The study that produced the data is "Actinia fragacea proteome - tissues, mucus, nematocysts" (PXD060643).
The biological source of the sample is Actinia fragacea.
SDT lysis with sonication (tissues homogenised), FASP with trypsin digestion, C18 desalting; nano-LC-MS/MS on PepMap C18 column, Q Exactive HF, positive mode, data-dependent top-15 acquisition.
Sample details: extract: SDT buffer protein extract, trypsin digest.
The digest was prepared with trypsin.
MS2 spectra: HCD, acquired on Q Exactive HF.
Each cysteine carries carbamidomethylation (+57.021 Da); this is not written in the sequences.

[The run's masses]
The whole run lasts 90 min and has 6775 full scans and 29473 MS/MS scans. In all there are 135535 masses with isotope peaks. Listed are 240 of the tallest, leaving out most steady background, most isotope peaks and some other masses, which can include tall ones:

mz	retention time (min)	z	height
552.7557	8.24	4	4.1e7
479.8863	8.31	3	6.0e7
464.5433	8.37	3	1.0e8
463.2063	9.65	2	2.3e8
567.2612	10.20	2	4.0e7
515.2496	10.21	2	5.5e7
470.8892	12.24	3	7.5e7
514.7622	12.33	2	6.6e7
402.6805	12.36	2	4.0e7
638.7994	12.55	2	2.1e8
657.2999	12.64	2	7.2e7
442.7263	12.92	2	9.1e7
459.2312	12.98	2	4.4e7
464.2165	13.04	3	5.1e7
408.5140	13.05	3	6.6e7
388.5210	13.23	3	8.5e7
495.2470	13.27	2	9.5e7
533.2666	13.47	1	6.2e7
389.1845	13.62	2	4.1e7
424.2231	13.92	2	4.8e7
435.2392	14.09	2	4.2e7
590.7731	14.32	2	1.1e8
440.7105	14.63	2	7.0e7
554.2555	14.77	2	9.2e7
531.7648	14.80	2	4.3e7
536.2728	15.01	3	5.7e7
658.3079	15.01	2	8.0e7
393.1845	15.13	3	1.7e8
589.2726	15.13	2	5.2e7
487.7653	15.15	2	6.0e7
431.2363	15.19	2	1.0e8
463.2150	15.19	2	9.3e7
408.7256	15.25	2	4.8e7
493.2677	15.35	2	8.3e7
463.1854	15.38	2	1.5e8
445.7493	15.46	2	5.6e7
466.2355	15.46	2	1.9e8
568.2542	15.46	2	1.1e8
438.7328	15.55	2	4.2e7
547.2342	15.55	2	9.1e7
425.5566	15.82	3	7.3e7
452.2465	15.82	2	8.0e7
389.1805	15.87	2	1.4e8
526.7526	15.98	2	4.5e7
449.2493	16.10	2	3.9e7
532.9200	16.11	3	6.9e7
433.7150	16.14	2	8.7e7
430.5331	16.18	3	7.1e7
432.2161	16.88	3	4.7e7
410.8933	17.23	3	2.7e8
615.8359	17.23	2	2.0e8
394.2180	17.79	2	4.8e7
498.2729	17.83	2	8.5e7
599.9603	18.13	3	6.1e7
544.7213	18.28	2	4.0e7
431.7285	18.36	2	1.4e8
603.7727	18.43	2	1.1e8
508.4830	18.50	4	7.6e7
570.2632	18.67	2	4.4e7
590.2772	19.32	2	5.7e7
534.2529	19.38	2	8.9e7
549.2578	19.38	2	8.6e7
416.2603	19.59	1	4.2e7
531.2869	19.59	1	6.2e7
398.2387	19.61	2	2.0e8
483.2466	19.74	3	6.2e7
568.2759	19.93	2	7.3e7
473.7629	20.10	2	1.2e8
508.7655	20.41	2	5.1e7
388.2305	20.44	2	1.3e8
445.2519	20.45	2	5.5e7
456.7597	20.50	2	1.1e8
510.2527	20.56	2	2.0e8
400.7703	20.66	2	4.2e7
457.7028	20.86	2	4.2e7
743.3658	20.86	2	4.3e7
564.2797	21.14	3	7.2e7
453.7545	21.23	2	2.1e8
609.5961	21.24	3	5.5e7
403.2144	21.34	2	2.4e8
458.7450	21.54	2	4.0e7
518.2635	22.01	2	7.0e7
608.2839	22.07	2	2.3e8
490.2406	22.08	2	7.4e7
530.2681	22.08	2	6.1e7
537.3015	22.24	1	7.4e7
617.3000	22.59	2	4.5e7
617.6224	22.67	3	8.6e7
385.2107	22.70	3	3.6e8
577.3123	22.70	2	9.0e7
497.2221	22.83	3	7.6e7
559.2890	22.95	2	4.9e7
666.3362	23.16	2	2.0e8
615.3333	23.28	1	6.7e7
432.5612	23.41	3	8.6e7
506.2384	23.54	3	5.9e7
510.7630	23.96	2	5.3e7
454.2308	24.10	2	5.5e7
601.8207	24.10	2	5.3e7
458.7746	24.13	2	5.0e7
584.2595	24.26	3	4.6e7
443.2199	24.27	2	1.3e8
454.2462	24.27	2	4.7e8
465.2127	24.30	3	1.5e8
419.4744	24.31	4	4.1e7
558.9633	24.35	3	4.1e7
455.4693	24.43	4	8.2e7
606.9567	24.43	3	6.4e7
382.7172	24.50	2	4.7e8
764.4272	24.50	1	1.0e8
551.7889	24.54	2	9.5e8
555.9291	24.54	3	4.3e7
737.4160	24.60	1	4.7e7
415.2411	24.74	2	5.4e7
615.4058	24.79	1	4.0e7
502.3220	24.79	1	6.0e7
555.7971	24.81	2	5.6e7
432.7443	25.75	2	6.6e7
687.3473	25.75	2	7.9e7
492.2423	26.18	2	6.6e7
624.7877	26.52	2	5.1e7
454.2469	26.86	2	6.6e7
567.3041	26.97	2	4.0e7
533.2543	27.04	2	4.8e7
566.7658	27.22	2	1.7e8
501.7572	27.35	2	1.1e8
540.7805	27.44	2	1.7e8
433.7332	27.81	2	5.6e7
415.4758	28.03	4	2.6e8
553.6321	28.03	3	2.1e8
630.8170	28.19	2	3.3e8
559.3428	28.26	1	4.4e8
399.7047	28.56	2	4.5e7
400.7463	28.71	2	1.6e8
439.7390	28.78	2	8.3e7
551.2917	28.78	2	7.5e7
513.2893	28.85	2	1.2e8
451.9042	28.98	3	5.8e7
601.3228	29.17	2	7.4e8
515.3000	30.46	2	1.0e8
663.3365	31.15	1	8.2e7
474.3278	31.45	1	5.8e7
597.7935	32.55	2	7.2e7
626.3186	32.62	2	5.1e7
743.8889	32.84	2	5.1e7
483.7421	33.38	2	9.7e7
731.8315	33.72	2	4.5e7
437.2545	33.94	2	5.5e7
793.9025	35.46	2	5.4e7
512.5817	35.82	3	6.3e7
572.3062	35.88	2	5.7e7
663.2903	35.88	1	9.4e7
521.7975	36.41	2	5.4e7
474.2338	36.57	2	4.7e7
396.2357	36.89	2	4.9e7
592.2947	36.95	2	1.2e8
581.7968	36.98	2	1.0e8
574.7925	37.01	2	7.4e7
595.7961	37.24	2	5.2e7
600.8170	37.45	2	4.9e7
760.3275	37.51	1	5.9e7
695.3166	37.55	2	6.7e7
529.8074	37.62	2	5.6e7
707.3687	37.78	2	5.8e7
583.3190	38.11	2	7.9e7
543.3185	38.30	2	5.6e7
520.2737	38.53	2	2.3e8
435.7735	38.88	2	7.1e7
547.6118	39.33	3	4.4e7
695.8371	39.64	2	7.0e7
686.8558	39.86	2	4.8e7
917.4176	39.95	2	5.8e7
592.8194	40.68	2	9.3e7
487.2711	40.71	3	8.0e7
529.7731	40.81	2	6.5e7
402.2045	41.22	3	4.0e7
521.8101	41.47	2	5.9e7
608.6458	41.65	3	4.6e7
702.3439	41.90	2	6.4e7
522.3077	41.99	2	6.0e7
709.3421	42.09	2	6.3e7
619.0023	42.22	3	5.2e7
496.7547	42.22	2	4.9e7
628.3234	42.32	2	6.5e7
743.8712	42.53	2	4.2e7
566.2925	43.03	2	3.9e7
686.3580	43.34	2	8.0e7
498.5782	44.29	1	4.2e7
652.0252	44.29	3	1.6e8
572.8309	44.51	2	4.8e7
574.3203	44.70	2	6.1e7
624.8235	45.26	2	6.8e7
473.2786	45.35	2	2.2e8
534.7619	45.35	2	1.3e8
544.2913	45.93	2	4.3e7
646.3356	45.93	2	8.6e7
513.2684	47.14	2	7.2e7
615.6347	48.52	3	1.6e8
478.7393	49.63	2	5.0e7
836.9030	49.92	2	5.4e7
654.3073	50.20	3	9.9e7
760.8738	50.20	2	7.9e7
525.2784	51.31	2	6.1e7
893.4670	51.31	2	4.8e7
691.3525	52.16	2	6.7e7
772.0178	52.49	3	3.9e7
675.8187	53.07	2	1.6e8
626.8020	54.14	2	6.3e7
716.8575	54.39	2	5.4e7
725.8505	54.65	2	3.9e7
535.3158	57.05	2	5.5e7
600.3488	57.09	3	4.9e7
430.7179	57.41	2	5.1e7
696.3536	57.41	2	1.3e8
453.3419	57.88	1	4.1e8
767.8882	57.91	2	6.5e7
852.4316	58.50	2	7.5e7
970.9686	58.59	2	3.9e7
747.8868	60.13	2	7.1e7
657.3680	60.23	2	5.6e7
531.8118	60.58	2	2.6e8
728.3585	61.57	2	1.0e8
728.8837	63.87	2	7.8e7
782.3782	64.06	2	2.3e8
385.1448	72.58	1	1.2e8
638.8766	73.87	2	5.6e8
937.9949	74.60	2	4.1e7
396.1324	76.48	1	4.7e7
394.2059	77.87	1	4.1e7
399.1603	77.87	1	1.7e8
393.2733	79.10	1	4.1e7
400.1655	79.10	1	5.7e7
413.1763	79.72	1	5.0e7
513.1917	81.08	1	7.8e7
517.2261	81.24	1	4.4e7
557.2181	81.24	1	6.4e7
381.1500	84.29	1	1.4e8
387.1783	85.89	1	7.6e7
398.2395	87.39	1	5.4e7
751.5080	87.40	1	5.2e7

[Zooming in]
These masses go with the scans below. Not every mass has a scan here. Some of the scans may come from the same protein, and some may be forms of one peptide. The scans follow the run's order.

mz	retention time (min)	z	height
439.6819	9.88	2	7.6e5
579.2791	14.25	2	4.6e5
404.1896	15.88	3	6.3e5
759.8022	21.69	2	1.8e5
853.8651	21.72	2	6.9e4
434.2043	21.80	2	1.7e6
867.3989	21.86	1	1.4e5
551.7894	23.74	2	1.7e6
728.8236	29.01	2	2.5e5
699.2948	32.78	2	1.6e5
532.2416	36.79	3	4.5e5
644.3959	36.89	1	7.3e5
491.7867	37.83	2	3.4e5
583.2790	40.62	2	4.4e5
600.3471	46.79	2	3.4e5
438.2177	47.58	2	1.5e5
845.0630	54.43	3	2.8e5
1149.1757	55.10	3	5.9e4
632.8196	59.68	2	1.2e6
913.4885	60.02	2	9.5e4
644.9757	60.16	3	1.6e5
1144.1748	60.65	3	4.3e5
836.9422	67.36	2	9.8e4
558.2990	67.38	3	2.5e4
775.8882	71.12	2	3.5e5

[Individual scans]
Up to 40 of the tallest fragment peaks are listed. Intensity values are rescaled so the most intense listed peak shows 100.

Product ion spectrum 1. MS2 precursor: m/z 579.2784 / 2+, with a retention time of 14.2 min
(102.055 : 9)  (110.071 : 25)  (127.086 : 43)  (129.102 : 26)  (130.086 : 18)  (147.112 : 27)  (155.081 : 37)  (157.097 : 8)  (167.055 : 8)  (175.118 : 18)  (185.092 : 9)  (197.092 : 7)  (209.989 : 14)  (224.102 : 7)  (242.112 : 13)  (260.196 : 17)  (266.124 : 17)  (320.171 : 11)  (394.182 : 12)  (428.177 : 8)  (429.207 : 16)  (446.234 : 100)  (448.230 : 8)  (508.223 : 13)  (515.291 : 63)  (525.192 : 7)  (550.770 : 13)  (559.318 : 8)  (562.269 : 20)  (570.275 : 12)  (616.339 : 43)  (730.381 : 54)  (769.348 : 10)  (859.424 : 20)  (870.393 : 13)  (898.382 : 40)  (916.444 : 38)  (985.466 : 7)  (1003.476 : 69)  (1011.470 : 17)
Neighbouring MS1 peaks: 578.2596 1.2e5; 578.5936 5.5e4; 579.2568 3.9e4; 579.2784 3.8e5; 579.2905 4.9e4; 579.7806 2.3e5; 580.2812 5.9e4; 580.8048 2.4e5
Proposed sequence: GPSGENGLP[+15.9949]GTR
Posterior probability: 0.70
Not ruled out: n/a
From: Collagen alpha-2(IV) chain-like (LOC116303472, A0A6P8IPT2, Actinia tenebrosa), if the peptide is right
Explained peaks: y1 = 175.12; y4 = 446.23; y5 = 559.32; y6 = 616.34; y7 = 730.38; y8 = 859.42; y9 = 916.44; y10 = 1003.48; y11 2+ = 550.77; b2 = 155.08; b3 = 242.11; b5 = 428.18; y4-NH3 = 429.21; y10-H2O = 985.47; b3-H2O = 224.10; b6-NH3 = 525.19; a2 = 127.09; precursor-H2O 2+ = 570.28; PS-CO internal = 157.10; PS internal = 185.09; imm E = 102.06

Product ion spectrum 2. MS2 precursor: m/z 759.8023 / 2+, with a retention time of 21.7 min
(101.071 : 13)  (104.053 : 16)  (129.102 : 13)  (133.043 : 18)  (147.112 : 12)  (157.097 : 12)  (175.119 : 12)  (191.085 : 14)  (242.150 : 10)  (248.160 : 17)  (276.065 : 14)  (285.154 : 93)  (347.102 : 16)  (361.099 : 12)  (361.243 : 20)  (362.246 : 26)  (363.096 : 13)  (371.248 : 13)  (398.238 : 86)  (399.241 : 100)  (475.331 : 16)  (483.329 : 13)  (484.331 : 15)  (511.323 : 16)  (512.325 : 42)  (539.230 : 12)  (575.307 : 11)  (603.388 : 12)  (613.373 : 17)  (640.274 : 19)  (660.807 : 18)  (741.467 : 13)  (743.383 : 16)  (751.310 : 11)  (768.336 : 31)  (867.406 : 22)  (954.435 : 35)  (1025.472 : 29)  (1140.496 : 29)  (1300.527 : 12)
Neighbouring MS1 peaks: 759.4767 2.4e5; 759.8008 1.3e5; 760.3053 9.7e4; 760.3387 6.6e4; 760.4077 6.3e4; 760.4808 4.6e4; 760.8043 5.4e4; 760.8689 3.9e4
Proposed sequence: MSCDASVQTCTMK
Posterior probability: 0.99
Not ruled out: n/a
From: Keratin-associated protein 10-1-like (LOC116286649, A0A6P8H111, Actinia tenebrosa) (or a close relative)
Explained peaks: y1 = 147.11; y4 = 539.23; y5 = 640.27; y6 = 768.34; y7 = 867.41; y8 = 954.44; y9 = 1025.47; y10 = 1140.50; y11 = 1300.53; y1-H2O = 129.10; y6-NH3 = 751.31; b3-H2O = 361.10; a2 = 191.09; CDA internal = 347.10; SCD internal = 363.10; imm Q = 101.07; imm M = 104.05; imm C(cam) = 133.04

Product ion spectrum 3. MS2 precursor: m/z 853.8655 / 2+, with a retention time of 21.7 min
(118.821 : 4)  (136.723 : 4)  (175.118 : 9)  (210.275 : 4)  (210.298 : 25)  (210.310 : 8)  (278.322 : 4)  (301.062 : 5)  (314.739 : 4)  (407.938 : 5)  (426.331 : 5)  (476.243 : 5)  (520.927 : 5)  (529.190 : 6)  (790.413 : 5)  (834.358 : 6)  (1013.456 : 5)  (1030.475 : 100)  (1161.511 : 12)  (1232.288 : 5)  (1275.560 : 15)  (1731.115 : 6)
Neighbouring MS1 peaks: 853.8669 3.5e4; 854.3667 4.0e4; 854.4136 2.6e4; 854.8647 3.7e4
Proposed sequence: GASSENMPVENDETAR
Posterior probability: 0.90
Not ruled out: n/a
From: AN1-type zinc finger protein 3 homolog (LOC116288400, A0A6P8H3U3, Actinia tenebrosa)
Explained peaks: y1 = 175.12; y4 = 476.24; y7 = 834.36; y9 = 1030.48; y10 = 1161.51; y11 = 1275.56; y9-NH3 = 1013.46; b6-NH3 = 529.19

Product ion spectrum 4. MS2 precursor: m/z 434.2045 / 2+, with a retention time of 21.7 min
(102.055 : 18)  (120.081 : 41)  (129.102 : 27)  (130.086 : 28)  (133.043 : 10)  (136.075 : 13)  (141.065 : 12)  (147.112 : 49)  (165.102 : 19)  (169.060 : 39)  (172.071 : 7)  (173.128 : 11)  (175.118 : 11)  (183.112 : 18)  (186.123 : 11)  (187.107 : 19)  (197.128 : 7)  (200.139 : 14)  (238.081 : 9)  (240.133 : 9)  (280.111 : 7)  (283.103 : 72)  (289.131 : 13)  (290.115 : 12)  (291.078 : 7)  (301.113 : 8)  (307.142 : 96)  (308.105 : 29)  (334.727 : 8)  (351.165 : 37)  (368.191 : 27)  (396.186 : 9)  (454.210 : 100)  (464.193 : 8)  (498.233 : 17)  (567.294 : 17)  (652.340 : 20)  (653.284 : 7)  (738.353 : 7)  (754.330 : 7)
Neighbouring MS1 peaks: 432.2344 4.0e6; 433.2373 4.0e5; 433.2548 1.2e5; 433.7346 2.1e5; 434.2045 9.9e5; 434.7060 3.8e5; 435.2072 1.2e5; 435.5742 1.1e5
Proposed sequence: EGNIFCK
Posterior probability: 0.99
Not ruled out: n/a
From: Cysteine and glycine-rich protein 2-like (LOC116288088, A0A6P8HDN9, Actinia tenebrosa)
Explained peaks: y1 = 147.11; y2 = 307.14; y3 = 454.21; y4 = 567.29; y6 = 738.35; b3 = 301.11; y1-H2O = 129.10; y1-NH3 = 130.09; y2-H2O = 289.13; y2-NH3 = 290.12; b2-H2O = 169.06; b3-H2O = 283.10; b4-H2O = 396.19; a1 = 102.06; GN internal = 172.07; FC-CO internal = 280.11; FC internal = 308.11; imm F = 120.08; imm C(cam) = 133.04

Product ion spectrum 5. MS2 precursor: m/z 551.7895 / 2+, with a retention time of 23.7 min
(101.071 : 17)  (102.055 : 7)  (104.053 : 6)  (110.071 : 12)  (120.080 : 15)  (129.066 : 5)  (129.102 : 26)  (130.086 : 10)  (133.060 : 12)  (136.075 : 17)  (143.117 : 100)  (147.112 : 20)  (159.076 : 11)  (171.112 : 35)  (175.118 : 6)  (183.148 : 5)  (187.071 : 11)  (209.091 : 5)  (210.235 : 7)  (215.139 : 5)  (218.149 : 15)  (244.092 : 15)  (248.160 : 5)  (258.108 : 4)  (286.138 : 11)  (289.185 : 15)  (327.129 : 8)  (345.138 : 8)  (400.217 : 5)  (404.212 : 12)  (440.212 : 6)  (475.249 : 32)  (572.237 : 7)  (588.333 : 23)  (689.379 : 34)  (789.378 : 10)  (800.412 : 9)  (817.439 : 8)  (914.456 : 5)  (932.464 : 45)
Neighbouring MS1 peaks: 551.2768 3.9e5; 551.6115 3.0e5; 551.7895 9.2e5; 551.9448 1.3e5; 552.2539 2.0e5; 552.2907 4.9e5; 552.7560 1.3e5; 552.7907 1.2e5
Proposed sequence: AVDQTIADAAK
Posterior probability: 0.99
Not ruled out: n/a
From: Universal stress protein A-like protein (LOC116304095, A0A6P8ITR2, Actinia tenebrosa)
Explained peaks: y1 = 147.11; y2 = 218.15; y3 = 289.19; y4 = 404.21; y5 = 475.25; y6 = 588.33; y7 = 689.38; y8 = 817.44; y9 = 932.46; b2 = 171.11; b3 = 286.14; y1-H2O = 129.10; y1-NH3 = 130.09; y8-NH3 = 800.41; y8-H2O 2+ = 400.22; y9-H2O = 914.46; a2 = 143.12; AD-CO internal = 159.08; AD internal = 187.07; TI internal = 215.14; DQ internal = 244.09; ADA internal = 258.11; DQT-H2O internal = 327.13; DQT internal = 345.14; imm Q = 101.07

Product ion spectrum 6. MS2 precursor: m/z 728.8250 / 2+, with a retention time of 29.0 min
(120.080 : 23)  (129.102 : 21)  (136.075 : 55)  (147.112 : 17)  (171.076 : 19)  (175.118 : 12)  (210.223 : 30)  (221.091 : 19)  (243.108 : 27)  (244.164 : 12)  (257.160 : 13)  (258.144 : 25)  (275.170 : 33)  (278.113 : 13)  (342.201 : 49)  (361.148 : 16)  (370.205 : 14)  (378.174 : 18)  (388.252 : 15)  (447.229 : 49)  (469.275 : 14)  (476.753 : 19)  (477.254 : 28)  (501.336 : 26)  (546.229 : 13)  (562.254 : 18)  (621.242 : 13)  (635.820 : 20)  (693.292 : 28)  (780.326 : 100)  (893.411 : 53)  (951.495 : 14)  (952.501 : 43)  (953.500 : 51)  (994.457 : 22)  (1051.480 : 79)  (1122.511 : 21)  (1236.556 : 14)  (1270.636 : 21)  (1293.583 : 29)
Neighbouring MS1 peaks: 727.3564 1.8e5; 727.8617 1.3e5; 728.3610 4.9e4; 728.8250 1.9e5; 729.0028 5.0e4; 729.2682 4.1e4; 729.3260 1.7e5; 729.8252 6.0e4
Proposed sequence: YGGGAGTLSMDTGNR
Posterior probability: 0.99
Not ruled out: n/a
From: Cysteine and glycine-rich protein 2-like (LOC116288088, A0A6P8HDN9, Actinia tenebrosa)
Explained peaks: y1 = 175.12; y4 = 447.23; y5 = 562.25; y6 = 693.29; y7 = 780.33; y8 = 893.41; y9 = 994.46; y10 = 1051.48; y11 = 1122.51; y13 = 1236.56; y14 = 1293.58; b2 = 221.09; b3 = 278.11; b7-H2O = 546.23; GGGA internal = 243.11; imm Y = 136.08

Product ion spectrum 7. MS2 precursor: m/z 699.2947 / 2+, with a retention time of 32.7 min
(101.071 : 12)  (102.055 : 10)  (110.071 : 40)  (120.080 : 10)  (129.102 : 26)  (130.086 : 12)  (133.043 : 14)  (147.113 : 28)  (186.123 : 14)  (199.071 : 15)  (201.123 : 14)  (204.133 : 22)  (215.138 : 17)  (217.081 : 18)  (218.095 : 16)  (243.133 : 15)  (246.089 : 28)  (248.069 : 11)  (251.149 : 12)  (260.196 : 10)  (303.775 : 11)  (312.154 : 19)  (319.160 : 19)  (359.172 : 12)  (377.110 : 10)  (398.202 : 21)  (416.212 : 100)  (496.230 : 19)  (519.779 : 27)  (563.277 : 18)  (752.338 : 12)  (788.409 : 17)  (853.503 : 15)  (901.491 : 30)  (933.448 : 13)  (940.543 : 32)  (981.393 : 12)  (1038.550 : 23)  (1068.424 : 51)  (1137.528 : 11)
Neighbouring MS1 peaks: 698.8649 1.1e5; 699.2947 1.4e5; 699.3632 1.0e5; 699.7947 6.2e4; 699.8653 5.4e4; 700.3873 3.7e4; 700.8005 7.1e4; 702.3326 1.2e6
Proposed sequence: ESISCEEFPN[+0.9840]GK
Posterior probability: 0.99
Not ruled out: n/a
From: Uncharacterized protein LOC116308747 (LOC116308747, A0A6P8J5U4, Actinia tenebrosa)
Explained peaks: y1 = 147.11; y2 = 204.13; y3 = 319.16; y4 = 416.21; y5 = 563.28; y8 = 981.39; y9 = 1068.42; b2 = 217.08; y1-H2O = 129.10; y1-NH3 = 130.09; y2-H2O = 186.12; y4-H2O = 398.20; b2-H2O = 199.07; b3-H2O = 312.15; a1 = 102.06; SI internal = 201.12; SC internal = 248.07; SCE internal = 377.11; imm F = 120.08; imm C(cam) = 133.04

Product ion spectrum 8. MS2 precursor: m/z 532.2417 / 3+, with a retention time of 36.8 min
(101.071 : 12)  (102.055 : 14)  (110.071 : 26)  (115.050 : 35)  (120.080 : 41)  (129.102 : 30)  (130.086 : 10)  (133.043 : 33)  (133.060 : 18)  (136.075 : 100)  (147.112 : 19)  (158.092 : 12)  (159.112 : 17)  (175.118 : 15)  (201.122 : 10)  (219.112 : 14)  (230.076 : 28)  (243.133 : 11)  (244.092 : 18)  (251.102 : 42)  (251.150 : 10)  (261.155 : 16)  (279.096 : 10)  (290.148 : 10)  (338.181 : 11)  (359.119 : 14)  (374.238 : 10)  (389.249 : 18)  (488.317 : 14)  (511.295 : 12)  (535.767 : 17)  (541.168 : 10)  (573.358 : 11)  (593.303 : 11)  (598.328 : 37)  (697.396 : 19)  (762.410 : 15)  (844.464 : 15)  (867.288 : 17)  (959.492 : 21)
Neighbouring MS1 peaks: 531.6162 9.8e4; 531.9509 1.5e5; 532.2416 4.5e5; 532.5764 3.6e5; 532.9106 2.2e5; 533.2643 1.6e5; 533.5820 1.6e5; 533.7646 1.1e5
Proposed sequence: GGDYDQDFVSHLNK
Posterior probability: 0.99
Not ruled out: n/a
From: Peroxin-19 (LOC116295306, A0A6P8HUJ7, Actinia tenebrosa)
Explained peaks: y1 = 147.11; y2 = 261.16; y3 = 374.24; y4 = 511.30; y5 = 598.33; y6 = 697.40; y7 = 844.46; y8 = 959.49; b2 = 115.05; b3 = 230.08; y1-H2O = 129.10; y1-NH3 = 130.09; y9-NH3 2+ = 535.77; DQ internal = 244.09; DY-CO internal = 251.10; HL internal = 251.15; DY internal = 279.10; SHL internal = 338.18; DQD internal = 359.12; imm Q = 101.07; imm H = 110.07; imm F = 120.08; imm Y = 136.08

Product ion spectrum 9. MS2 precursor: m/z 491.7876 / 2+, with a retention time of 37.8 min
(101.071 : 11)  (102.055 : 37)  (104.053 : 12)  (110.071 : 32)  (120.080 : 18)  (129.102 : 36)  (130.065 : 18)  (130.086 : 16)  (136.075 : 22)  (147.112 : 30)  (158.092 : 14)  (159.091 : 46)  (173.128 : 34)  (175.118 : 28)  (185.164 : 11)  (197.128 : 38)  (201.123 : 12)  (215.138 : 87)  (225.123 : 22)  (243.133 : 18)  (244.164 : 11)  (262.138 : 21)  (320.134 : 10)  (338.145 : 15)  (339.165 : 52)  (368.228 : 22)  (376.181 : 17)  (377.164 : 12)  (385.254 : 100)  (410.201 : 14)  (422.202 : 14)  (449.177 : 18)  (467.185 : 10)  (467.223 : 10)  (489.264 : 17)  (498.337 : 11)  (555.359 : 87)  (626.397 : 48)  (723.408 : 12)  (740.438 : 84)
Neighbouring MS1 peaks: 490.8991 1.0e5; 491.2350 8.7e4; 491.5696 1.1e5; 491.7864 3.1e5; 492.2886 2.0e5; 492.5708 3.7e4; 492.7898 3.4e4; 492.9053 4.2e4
Proposed sequence: ELNAGIPLR
Posterior probability: 0.99
Not ruled out: n/a
From: Amine oxidase (LOC116304360, A0A6P8IS17, Actinia tenebrosa)
Explained peaks: y1 = 175.12; y3 = 385.25; y4 = 498.34; y5 = 555.36; y6 = 626.40; y7 = 740.44; b2 = 243.13; y1-NH3 = 158.09; y3-NH3 = 368.23; y7-NH3 = 723.41; b2-H2O = 225.12; b3-H2O = 339.17; b4-H2O = 410.20; b5-H2O = 467.22; a1 = 102.06; a2 = 215.14

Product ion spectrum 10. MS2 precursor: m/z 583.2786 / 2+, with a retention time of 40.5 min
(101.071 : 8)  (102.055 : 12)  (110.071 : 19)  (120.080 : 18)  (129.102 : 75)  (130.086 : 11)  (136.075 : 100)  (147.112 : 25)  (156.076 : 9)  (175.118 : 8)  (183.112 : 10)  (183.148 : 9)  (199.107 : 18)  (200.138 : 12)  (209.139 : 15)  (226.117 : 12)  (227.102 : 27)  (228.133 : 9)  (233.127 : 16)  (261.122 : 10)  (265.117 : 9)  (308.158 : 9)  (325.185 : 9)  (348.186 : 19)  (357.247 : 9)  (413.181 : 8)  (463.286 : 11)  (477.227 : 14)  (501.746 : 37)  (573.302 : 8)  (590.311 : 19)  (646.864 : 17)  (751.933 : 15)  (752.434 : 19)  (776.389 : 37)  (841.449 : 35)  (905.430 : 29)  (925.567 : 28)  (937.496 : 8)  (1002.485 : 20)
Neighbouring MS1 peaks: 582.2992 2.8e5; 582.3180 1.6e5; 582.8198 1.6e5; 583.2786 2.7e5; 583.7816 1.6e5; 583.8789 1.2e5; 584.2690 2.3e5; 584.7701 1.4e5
Proposed sequence: YPEWLESNK
Posterior probability: 0.99
Not ruled out: n/a
From: Peroxin-19 (LOC116295306, A0A6P8HUJ7, Actinia tenebrosa)
Explained peaks: y1 = 147.11; y3 = 348.19; y4 = 477.23; y5 = 590.31; y6 = 776.39; y7 = 905.43; y8 = 1002.49; y8 2+ = 501.75; b2 = 261.12; y1-H2O = 129.10; y1-NH3 = 130.09; a2 = 233.13; PE-CO internal = 199.11; PE internal = 227.10; PEW internal = 413.18; imm E = 102.06; imm Y = 136.08

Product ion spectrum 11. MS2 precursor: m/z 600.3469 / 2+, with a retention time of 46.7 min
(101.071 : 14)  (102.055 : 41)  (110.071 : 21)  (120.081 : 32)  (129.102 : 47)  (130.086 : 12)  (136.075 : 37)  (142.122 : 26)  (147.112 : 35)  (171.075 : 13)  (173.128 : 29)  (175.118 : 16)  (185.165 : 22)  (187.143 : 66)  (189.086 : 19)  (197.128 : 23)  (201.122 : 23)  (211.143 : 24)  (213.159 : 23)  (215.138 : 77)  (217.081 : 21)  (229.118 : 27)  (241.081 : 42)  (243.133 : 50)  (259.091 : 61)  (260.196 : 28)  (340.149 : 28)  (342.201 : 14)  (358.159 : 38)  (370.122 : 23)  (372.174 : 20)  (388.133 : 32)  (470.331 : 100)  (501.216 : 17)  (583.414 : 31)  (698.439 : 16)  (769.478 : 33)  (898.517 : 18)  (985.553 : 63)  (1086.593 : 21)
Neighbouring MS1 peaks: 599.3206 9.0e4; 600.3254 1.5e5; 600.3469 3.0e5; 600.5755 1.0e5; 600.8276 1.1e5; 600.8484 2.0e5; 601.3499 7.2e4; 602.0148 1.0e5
Proposed sequence: ITSEADLPLIK
Posterior probability: 0.99
Not ruled out: n/a
From: Uncharacterized protein LOC116293891 (LOC116293891, A0A6P8HQ75, Actinia tenebrosa)
Explained peaks: y1 = 147.11; y2 = 260.20; y4 = 470.33; y5 = 583.41; y6 = 698.44; y7 = 769.48; y8 = 898.52; y9 = 985.55; y10 = 1086.59; b2 = 215.14; y1-H2O = 129.10; y1-NH3 = 130.09; b2-H2O = 197.13; a2 = 187.14; TS-H2O internal = 171.08; TS internal = 189.09; DL-CO internal = 201.12; LP internal = 211.14; SE internal = 217.08; DL internal = 229.12; imm E = 102.06

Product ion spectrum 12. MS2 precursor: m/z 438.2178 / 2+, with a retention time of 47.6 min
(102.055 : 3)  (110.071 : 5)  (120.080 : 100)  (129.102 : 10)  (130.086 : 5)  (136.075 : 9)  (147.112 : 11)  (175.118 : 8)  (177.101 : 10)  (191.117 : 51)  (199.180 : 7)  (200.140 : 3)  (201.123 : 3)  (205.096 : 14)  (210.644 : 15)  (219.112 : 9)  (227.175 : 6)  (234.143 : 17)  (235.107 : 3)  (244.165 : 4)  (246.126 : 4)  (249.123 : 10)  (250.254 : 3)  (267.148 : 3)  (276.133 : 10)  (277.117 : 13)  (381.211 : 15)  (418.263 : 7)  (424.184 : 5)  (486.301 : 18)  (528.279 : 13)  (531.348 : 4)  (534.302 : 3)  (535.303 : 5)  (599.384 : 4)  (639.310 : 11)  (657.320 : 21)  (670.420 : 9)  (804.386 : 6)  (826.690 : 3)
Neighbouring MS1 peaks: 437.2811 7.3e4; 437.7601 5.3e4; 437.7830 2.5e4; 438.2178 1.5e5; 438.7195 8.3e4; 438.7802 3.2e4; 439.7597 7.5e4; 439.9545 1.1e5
Proposed sequence: AFEFFSK
Posterior probability: 0.99
Not ruled out: n/a
From: Xylose isomerase (LOC116290900, A0A6P8HMK7, Actinia tenebrosa)
Explained peaks: y1 = 147.11; y2 = 234.14; y3 = 381.21; y4 = 528.28; y5 = 657.32; y6 = 804.39; b2 = 219.11; y1-H2O = 129.10; y1-NH3 = 130.09; y5-H2O = 639.31; a2 = 191.12; FS internal = 235.11; FE-CO internal = 249.12; FE internal = 277.12; FEF internal = 424.18; imm E = 102.06; imm F = 120.08

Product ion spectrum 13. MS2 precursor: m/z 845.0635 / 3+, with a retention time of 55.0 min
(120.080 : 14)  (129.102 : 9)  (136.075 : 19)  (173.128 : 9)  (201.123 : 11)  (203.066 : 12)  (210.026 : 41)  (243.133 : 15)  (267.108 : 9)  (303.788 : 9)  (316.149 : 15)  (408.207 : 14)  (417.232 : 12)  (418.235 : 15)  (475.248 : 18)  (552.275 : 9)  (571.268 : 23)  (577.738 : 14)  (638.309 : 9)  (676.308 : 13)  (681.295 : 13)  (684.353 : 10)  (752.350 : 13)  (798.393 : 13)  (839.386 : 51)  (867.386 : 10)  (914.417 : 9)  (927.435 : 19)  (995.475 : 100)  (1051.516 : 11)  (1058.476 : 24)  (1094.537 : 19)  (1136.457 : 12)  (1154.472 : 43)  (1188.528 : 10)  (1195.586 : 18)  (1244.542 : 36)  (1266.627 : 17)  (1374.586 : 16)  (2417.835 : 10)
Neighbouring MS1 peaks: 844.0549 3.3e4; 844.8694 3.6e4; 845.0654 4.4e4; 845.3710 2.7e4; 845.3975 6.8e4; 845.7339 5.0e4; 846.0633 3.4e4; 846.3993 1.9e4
Proposed sequence: EHEWVSVDN[+0.9840]GIATVGVSNYAQEK
Posterior probability: 0.90
Not ruled out: n/a
From: Glycine cleavage system H protein (LOC116300604, A0A6P8IEL1, Actinia tenebrosa)
Explained peaks: y4 = 475.25; y5 = 638.31; y6 = 752.35; y7 = 839.39; y9 = 995.48; y10 = 1094.54; y11 = 1195.59; y12 = 1266.63; b2 = 267.11; b5 = 681.30; b7 = 867.39; b10 = 1154.47; b10 2+ = 577.74; y1-H2O = 129.10; b10-H2O = 1136.46; TV-CO internal = 173.13; TV internal = 201.12; imm Y = 136.08

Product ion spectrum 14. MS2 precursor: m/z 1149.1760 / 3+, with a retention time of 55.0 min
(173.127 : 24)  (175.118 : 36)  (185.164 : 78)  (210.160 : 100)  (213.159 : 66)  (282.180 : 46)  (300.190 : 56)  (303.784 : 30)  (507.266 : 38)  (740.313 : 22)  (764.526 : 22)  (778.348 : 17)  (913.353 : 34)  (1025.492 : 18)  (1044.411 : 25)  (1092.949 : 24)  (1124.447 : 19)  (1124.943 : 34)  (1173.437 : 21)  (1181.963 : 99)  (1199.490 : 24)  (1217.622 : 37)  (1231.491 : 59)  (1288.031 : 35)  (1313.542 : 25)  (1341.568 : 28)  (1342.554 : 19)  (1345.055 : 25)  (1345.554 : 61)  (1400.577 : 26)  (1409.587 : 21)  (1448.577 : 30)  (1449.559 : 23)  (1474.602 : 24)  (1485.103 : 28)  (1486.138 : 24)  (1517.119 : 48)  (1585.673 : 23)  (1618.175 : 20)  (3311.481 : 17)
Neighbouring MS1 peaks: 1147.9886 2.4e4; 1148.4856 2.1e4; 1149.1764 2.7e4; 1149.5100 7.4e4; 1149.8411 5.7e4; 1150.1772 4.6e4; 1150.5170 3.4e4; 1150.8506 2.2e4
Proposed sequence: LVSLSEQNLVDCSTSYGNHGCQGGLM[+15.9949]DNAFR
Posterior probability: 0.90
Not ruled out: n/a
From: Cathepsin L1-like (LOC116295158, A0A6P8I1L2, Actinia tenebrosa)
Explained peaks: y1 = 175.12; y4 = 507.27; y12 = 1341.57; y20 2+ = 1124.45; y21 2+ = 1181.96; y22 2+ = 1231.49; y23 2+ = 1288.03; y24 2+ = 1345.06; y27 2+ = 1517.12; b2 = 213.16; b3 = 300.19; y21-NH3 2+ = 1173.44; y22-CH4SO 2+ = 1199.49; y25-NH3 2+ = 1400.58; b3-H2O = 282.18; a2 = 185.16; y20 2+ M+1 = 1124.94; y24 2+ M+1 = 1345.55

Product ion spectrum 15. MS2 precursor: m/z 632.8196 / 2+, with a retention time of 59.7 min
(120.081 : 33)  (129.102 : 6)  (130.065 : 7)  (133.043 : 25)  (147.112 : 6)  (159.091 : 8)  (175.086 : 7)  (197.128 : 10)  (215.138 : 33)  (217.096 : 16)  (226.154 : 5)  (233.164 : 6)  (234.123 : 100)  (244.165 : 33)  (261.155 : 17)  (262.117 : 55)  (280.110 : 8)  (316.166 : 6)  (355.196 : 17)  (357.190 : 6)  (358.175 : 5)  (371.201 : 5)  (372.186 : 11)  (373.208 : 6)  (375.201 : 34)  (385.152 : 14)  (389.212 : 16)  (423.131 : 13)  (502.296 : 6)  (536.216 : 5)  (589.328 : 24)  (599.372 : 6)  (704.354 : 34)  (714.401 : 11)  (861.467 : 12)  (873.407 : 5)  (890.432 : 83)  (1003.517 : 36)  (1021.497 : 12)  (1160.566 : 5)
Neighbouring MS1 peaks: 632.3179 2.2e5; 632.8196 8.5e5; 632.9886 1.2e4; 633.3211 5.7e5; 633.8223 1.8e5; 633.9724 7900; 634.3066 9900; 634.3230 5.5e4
Proposed sequence: EICFDLIEPK selected as M+1
Posterior probability: 0.99
Not ruled out: n/a
From: Uncharacterized protein LOC116308747 (LOC116308747, A0A6P8J5U4, Actinia tenebrosa)
Explained peaks: y1 = 147.11; y2 = 244.17; y3 = 373.21; y5 = 599.37; y6 = 714.40; y7 = 861.47; y8 = 1021.50; y1-H2O = 129.10; y2-H2O = 226.15; y3-H2O = 355.20; b3-H2O = 385.15; b7-H2O = 873.41; a2 = 215.14; CFD internal = 423.13; ICFD internal = 536.22; imm F = 120.08; imm C(cam) = 133.04

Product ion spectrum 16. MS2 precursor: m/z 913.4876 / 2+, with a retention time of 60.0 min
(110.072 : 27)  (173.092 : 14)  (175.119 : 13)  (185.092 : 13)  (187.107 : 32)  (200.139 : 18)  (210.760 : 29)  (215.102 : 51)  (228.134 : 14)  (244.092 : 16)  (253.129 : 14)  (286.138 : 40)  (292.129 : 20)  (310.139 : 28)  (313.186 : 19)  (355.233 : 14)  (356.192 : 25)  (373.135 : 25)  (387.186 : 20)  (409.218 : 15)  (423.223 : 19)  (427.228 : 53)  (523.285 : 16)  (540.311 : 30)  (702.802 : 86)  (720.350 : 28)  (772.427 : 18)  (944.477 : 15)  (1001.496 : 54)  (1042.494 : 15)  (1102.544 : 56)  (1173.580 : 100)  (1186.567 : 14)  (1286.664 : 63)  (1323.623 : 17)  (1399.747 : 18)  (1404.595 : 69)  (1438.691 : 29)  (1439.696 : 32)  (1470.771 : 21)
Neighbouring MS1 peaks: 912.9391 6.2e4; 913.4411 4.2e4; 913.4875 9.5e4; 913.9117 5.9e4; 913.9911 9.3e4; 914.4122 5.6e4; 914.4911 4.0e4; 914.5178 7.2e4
Proposed sequence: NIQALIATGGDVNAAIER
Posterior probability: 0.99
Not ruled out: n/a
From: Ubiquilin (LOC116300096, A0A6P8IDY6, Actinia tenebrosa)
Explained peaks: y1 = 175.12; y7 = 772.43; y9 = 944.48; y10 = 1001.50; y11 = 1102.54; y12 = 1173.58; y13 = 1286.66; y14 = 1399.75; b2 = 228.13; b3 = 356.19; b4 = 427.23; b5 = 540.31; b4-H2O = 409.22; b5-NH3 = 523.29; a2 = 200.14; AT internal = 173.09; DV-CO internal = 187.11; DV internal = 215.10; IQA internal = 313.19

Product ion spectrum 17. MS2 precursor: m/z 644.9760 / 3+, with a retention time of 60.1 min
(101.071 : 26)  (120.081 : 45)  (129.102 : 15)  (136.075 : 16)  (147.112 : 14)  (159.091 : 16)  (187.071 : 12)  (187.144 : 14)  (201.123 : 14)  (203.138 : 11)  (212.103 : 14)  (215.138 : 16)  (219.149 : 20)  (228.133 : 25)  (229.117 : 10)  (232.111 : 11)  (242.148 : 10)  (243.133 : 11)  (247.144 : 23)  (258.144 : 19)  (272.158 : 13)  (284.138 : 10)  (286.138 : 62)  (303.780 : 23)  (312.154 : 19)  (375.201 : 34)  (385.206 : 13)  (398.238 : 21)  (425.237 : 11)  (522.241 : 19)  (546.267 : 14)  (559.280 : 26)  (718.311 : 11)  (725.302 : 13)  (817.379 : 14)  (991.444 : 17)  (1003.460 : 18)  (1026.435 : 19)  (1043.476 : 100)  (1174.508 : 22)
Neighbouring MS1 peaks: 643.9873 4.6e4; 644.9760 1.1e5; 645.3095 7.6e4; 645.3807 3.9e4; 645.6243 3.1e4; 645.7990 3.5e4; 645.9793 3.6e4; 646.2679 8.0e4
Proposed sequence: GDIVFVQMPEVGDHFDK
Posterior probability: 0.99
Not ruled out: n/a
From: Glycine cleavage system H protein (LOC116300604, A0A6P8IEL1, Actinia tenebrosa)
Explained peaks: y1 = 147.11; y4 = 546.27; y6 = 718.31; y7 = 817.38; y9 = 1043.48; y9 2+ = 522.24; y10 = 1174.51; b3 = 286.14; b4 = 385.21; y1-H2O = 129.10; a3 = 258.14; DI-CO internal = 201.12; VF-CO internal = 219.15; VQ internal = 228.13; DI internal = 229.12; VF internal = 247.14; FVQ internal = 375.20; imm Q = 101.07; imm F = 120.08

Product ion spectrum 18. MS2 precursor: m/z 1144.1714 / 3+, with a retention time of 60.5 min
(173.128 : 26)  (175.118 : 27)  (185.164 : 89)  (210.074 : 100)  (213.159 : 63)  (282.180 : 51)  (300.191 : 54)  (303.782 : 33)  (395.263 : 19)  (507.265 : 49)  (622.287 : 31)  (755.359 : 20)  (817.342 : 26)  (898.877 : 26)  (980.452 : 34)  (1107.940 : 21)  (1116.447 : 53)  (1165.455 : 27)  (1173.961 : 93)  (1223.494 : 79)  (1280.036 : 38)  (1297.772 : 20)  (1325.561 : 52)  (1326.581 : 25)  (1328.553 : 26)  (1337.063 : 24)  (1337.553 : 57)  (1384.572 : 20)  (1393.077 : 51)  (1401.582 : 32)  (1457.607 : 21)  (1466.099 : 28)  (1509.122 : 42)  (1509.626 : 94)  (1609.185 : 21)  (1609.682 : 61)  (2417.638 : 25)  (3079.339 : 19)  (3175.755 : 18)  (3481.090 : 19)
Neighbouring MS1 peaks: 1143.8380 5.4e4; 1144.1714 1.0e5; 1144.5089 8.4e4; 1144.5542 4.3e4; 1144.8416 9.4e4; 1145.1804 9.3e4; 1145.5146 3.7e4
Compared with scan 14, the neutral mass is about 15.01 Da lighter. Shared peaks include scan 14's b2, b3, y1 and y4. Shifted by that mass, divided by the ion's charge: scan 14's y24 2+ to 1337.55, y27 2+ to 1509.63.
Proposed sequence: LVSLSEQN[+0.9840]LVDCSTSYGNHGCQGGLMDNAFR
Posterior probability: 0.80
Not ruled out: LVSLSEQ[+0.9840]NLVDCSTSYGNHGCQGGLMDNAFR, probability 0.15
The site of the modification is ambiguous.
From: Cathepsin L1-like (LOC116295158, A0A6P8I1L2, Actinia tenebrosa)
Explained peaks (best match): y1 = 175.12; y4 = 507.27; y5 = 622.29; y9 = 980.45; y12 = 1325.56; y15 2+ = 817.34; y16 2+ = 898.88; y20 2+ = 1116.45; y21 2+ = 1173.96; y22 2+ = 1223.49; y23 2+ = 1280.04; y24 2+ = 1337.55; y25 2+ = 1401.58; y26 2+ = 1466.10; y27 2+ = 1509.63; y29 2+ = 1609.68; b2 = 213.16; b3 = 300.19; y20-NH3 2+ = 1107.94; y21-NH3 2+ = 1165.46; y24-H2O 2+ = 1328.55; y25-NH3 2+ = 1393.08; y26-NH3 2+ = 1457.61; b3-H2O = 282.18; b4-H2O = 395.26; a2 = 185.16

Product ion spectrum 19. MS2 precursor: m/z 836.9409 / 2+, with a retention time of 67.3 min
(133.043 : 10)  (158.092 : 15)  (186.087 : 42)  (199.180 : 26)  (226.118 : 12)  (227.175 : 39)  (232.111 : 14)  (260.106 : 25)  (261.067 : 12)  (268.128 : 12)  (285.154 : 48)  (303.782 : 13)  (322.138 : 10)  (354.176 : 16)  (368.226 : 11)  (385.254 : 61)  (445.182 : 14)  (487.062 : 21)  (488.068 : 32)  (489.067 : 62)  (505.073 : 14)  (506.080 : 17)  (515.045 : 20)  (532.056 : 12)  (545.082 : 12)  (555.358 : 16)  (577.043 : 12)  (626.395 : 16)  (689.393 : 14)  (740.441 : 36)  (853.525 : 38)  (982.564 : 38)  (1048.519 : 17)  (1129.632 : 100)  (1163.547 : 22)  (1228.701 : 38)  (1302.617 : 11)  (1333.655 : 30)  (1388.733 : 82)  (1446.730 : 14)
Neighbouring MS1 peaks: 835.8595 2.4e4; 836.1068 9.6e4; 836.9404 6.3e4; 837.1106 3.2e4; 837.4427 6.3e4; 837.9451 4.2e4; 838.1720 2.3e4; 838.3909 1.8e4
Relative to scan 9, the neutral mass is about 690.31 Da heavier. Shared peaks include scan 9's y3, y5, y6 and y7.
Proposed sequence: NAVCVFELNAGIPLR
Posterior probability: 0.99
Not ruled out: n/a
From: Amine oxidase (LOC116304360, A0A6P8IS17, Actinia tenebrosa)
Explained peaks: y3 = 385.25; y5 = 555.36; y6 = 626.40; y7 = 740.44; y8 = 853.53; y9 = 982.56; y10 = 1129.63; y11 = 1228.70; y12 = 1388.73; b2 = 186.09; b3 = 285.15; b4 = 445.18; y3-NH3 = 368.23; b3-NH3 = 268.13; a2 = 158.09; VC-CO internal = 232.11; VC internal = 260.11; imm C(cam) = 133.04

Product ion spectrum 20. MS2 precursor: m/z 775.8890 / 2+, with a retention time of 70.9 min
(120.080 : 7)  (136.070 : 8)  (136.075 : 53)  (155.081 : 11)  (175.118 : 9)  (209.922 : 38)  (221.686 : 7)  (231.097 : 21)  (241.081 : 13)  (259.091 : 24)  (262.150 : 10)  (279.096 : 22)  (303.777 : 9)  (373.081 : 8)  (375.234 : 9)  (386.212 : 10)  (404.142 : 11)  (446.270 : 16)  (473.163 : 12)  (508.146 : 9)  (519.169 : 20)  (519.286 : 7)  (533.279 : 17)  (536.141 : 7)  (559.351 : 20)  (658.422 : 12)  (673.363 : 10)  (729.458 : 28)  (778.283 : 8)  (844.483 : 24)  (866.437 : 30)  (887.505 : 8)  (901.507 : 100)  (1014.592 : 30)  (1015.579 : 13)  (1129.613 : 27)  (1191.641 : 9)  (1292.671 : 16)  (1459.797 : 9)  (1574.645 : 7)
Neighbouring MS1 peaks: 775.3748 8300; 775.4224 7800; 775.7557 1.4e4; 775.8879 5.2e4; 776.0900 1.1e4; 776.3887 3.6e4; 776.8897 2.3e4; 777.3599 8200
Proposed sequence: TEM[+15.9949]LSADQLAVLSR selected as M+1
Posterior probability: 0.45
Not ruled out: TEM[+15.9949]LSADQ[+0.9840]LAVLSR, probability 0.15
Deamidation and a 13C precursor both add about 1 Da.
From: Trichohyalin-like (LOC116304909, A0A6P8IU42, Actinia tenebrosa), if the peptide is right
Explained peaks (best match): y1 = 175.12; y2 = 262.15; y3 = 375.23; y6 = 658.42; y8 = 901.51; b2 = 231.10

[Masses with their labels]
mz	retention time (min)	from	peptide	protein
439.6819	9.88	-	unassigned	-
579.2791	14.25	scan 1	GPSGENGLP[+15.9949]GTR (uncertain)	Collagen alpha-2(IV) chain-like (A0A6P8IPT2), if the peptide is right
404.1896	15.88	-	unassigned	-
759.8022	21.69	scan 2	MSCDASVQTCTMK	Keratin-associated protein 10-1-like (A0A6P8H111) (or a close relative)
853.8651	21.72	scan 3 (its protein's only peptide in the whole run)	GASSENMPVENDETAR	AN1-type zinc finger protein 3 homolog (A0A6P8H3U3) (rests on one peptide)
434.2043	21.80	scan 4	EGNIFCK	Cysteine and glycine-rich protein 2-like (A0A6P8HDN9)
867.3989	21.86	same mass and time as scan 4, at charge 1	EGNIFCK	Cysteine and glycine-rich protein 2-like (A0A6P8HDN9)
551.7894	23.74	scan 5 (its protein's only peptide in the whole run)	AVDQTIADAAK	Universal stress protein A-like protein (A0A6P8ITR2) (rests on one peptide)
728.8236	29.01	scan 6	YGGGAGTLSMDTGNR	Cysteine and glycine-rich protein 2-like (A0A6P8HDN9)
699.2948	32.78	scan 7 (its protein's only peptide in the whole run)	ESISCEEFPN[+0.9840]GK	Uncharacterized protein LOC116308747 (A0A6P8J5U4) (rests on one peptide)
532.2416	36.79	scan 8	GGDYDQDFVSHLNK	Peroxin-19 (A0A6P8HUJ7)
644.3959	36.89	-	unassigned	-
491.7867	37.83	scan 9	ELNAGIPLR	Amine oxidase (A0A6P8IS17)
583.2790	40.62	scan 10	YPEWLESNK	Peroxin-19 (A0A6P8HUJ7)
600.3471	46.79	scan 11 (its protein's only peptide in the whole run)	ITSEADLPLIK	Uncharacterized protein LOC116293891 (A0A6P8HQ75) (rests on one peptide)
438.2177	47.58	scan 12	AFEFFSK	Xylose isomerase (A0A6P8HMK7)
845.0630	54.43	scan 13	EHEWVSVDN[+0.9840]GIATVGVSNYAQEK	Glycine cleavage system H protein (A0A6P8IEL1)
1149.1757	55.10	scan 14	LVSLSEQNLVDCSTSYGNHGCQGGLM[+15.9949]DNAFR	Cathepsin L1-like (A0A6P8I1L2)
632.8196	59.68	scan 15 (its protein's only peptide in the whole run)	EICFDLIEPK selected as M+1	Uncharacterized protein LOC116308747 (A0A6P8J5U4) (rests on one peptide)
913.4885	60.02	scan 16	NIQALIATGGDVNAAIER	Ubiquilin (A0A6P8IDY6)
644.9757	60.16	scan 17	GDIVFVQMPEVGDHFDK	Glycine cleavage system H protein (A0A6P8IEL1)
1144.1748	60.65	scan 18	LVSLSEQN[+0.9840]LVDCSTSYGNHGCQGGLMDNAFR (site uncertain)	Cathepsin L1-like (A0A6P8I1L2)
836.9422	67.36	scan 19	NAVCVFELNAGIPLR	Amine oxidase (A0A6P8IS17)
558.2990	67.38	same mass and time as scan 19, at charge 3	NAVCVFELNAGIPLR	Amine oxidase (A0A6P8IS17)
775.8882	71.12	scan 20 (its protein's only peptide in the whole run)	TEM[+15.9949]LSADQLAVLSR selected as M+1 (only a guess)	Trichohyalin-like (A0A6P8IU42), if the peptide is right (rests on one peptide)

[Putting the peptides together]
- Scans 4 and 6: 2 peptides of Cysteine and glycine-rich protein 2-like (LOC116288088, A0A6P8HDN9, Actinia tenebrosa). These scans cover residues 49-55 and 69-83 of its 183 residues.
- Scans 7 and 15: 2 peptides of Uncharacterized protein LOC116308747 (LOC116308747, A0A6P8J5U4, Actinia tenebrosa). These scans cover residues 72-83 and 158-167 of its 418 residues.
- Scans 8 and 10: 2 peptides of Peroxin-19 (LOC116295306, A0A6P8HUJ7, Actinia tenebrosa). These scans cover residues 109-122 and 217-225 of its 317 residues.
- Scans 9 and 19: 2 peptides of Amine oxidase (LOC116304360, A0A6P8IS17, Actinia tenebrosa). These scans cover residues 95-109 of its 437 residues.
- Scans 13 and 17: 2 peptides of Glycine cleavage system H protein (LOC116300604, A0A6P8IEL1, Actinia tenebrosa). These scans cover residues 50-72 and 74-90 of its 167 residues.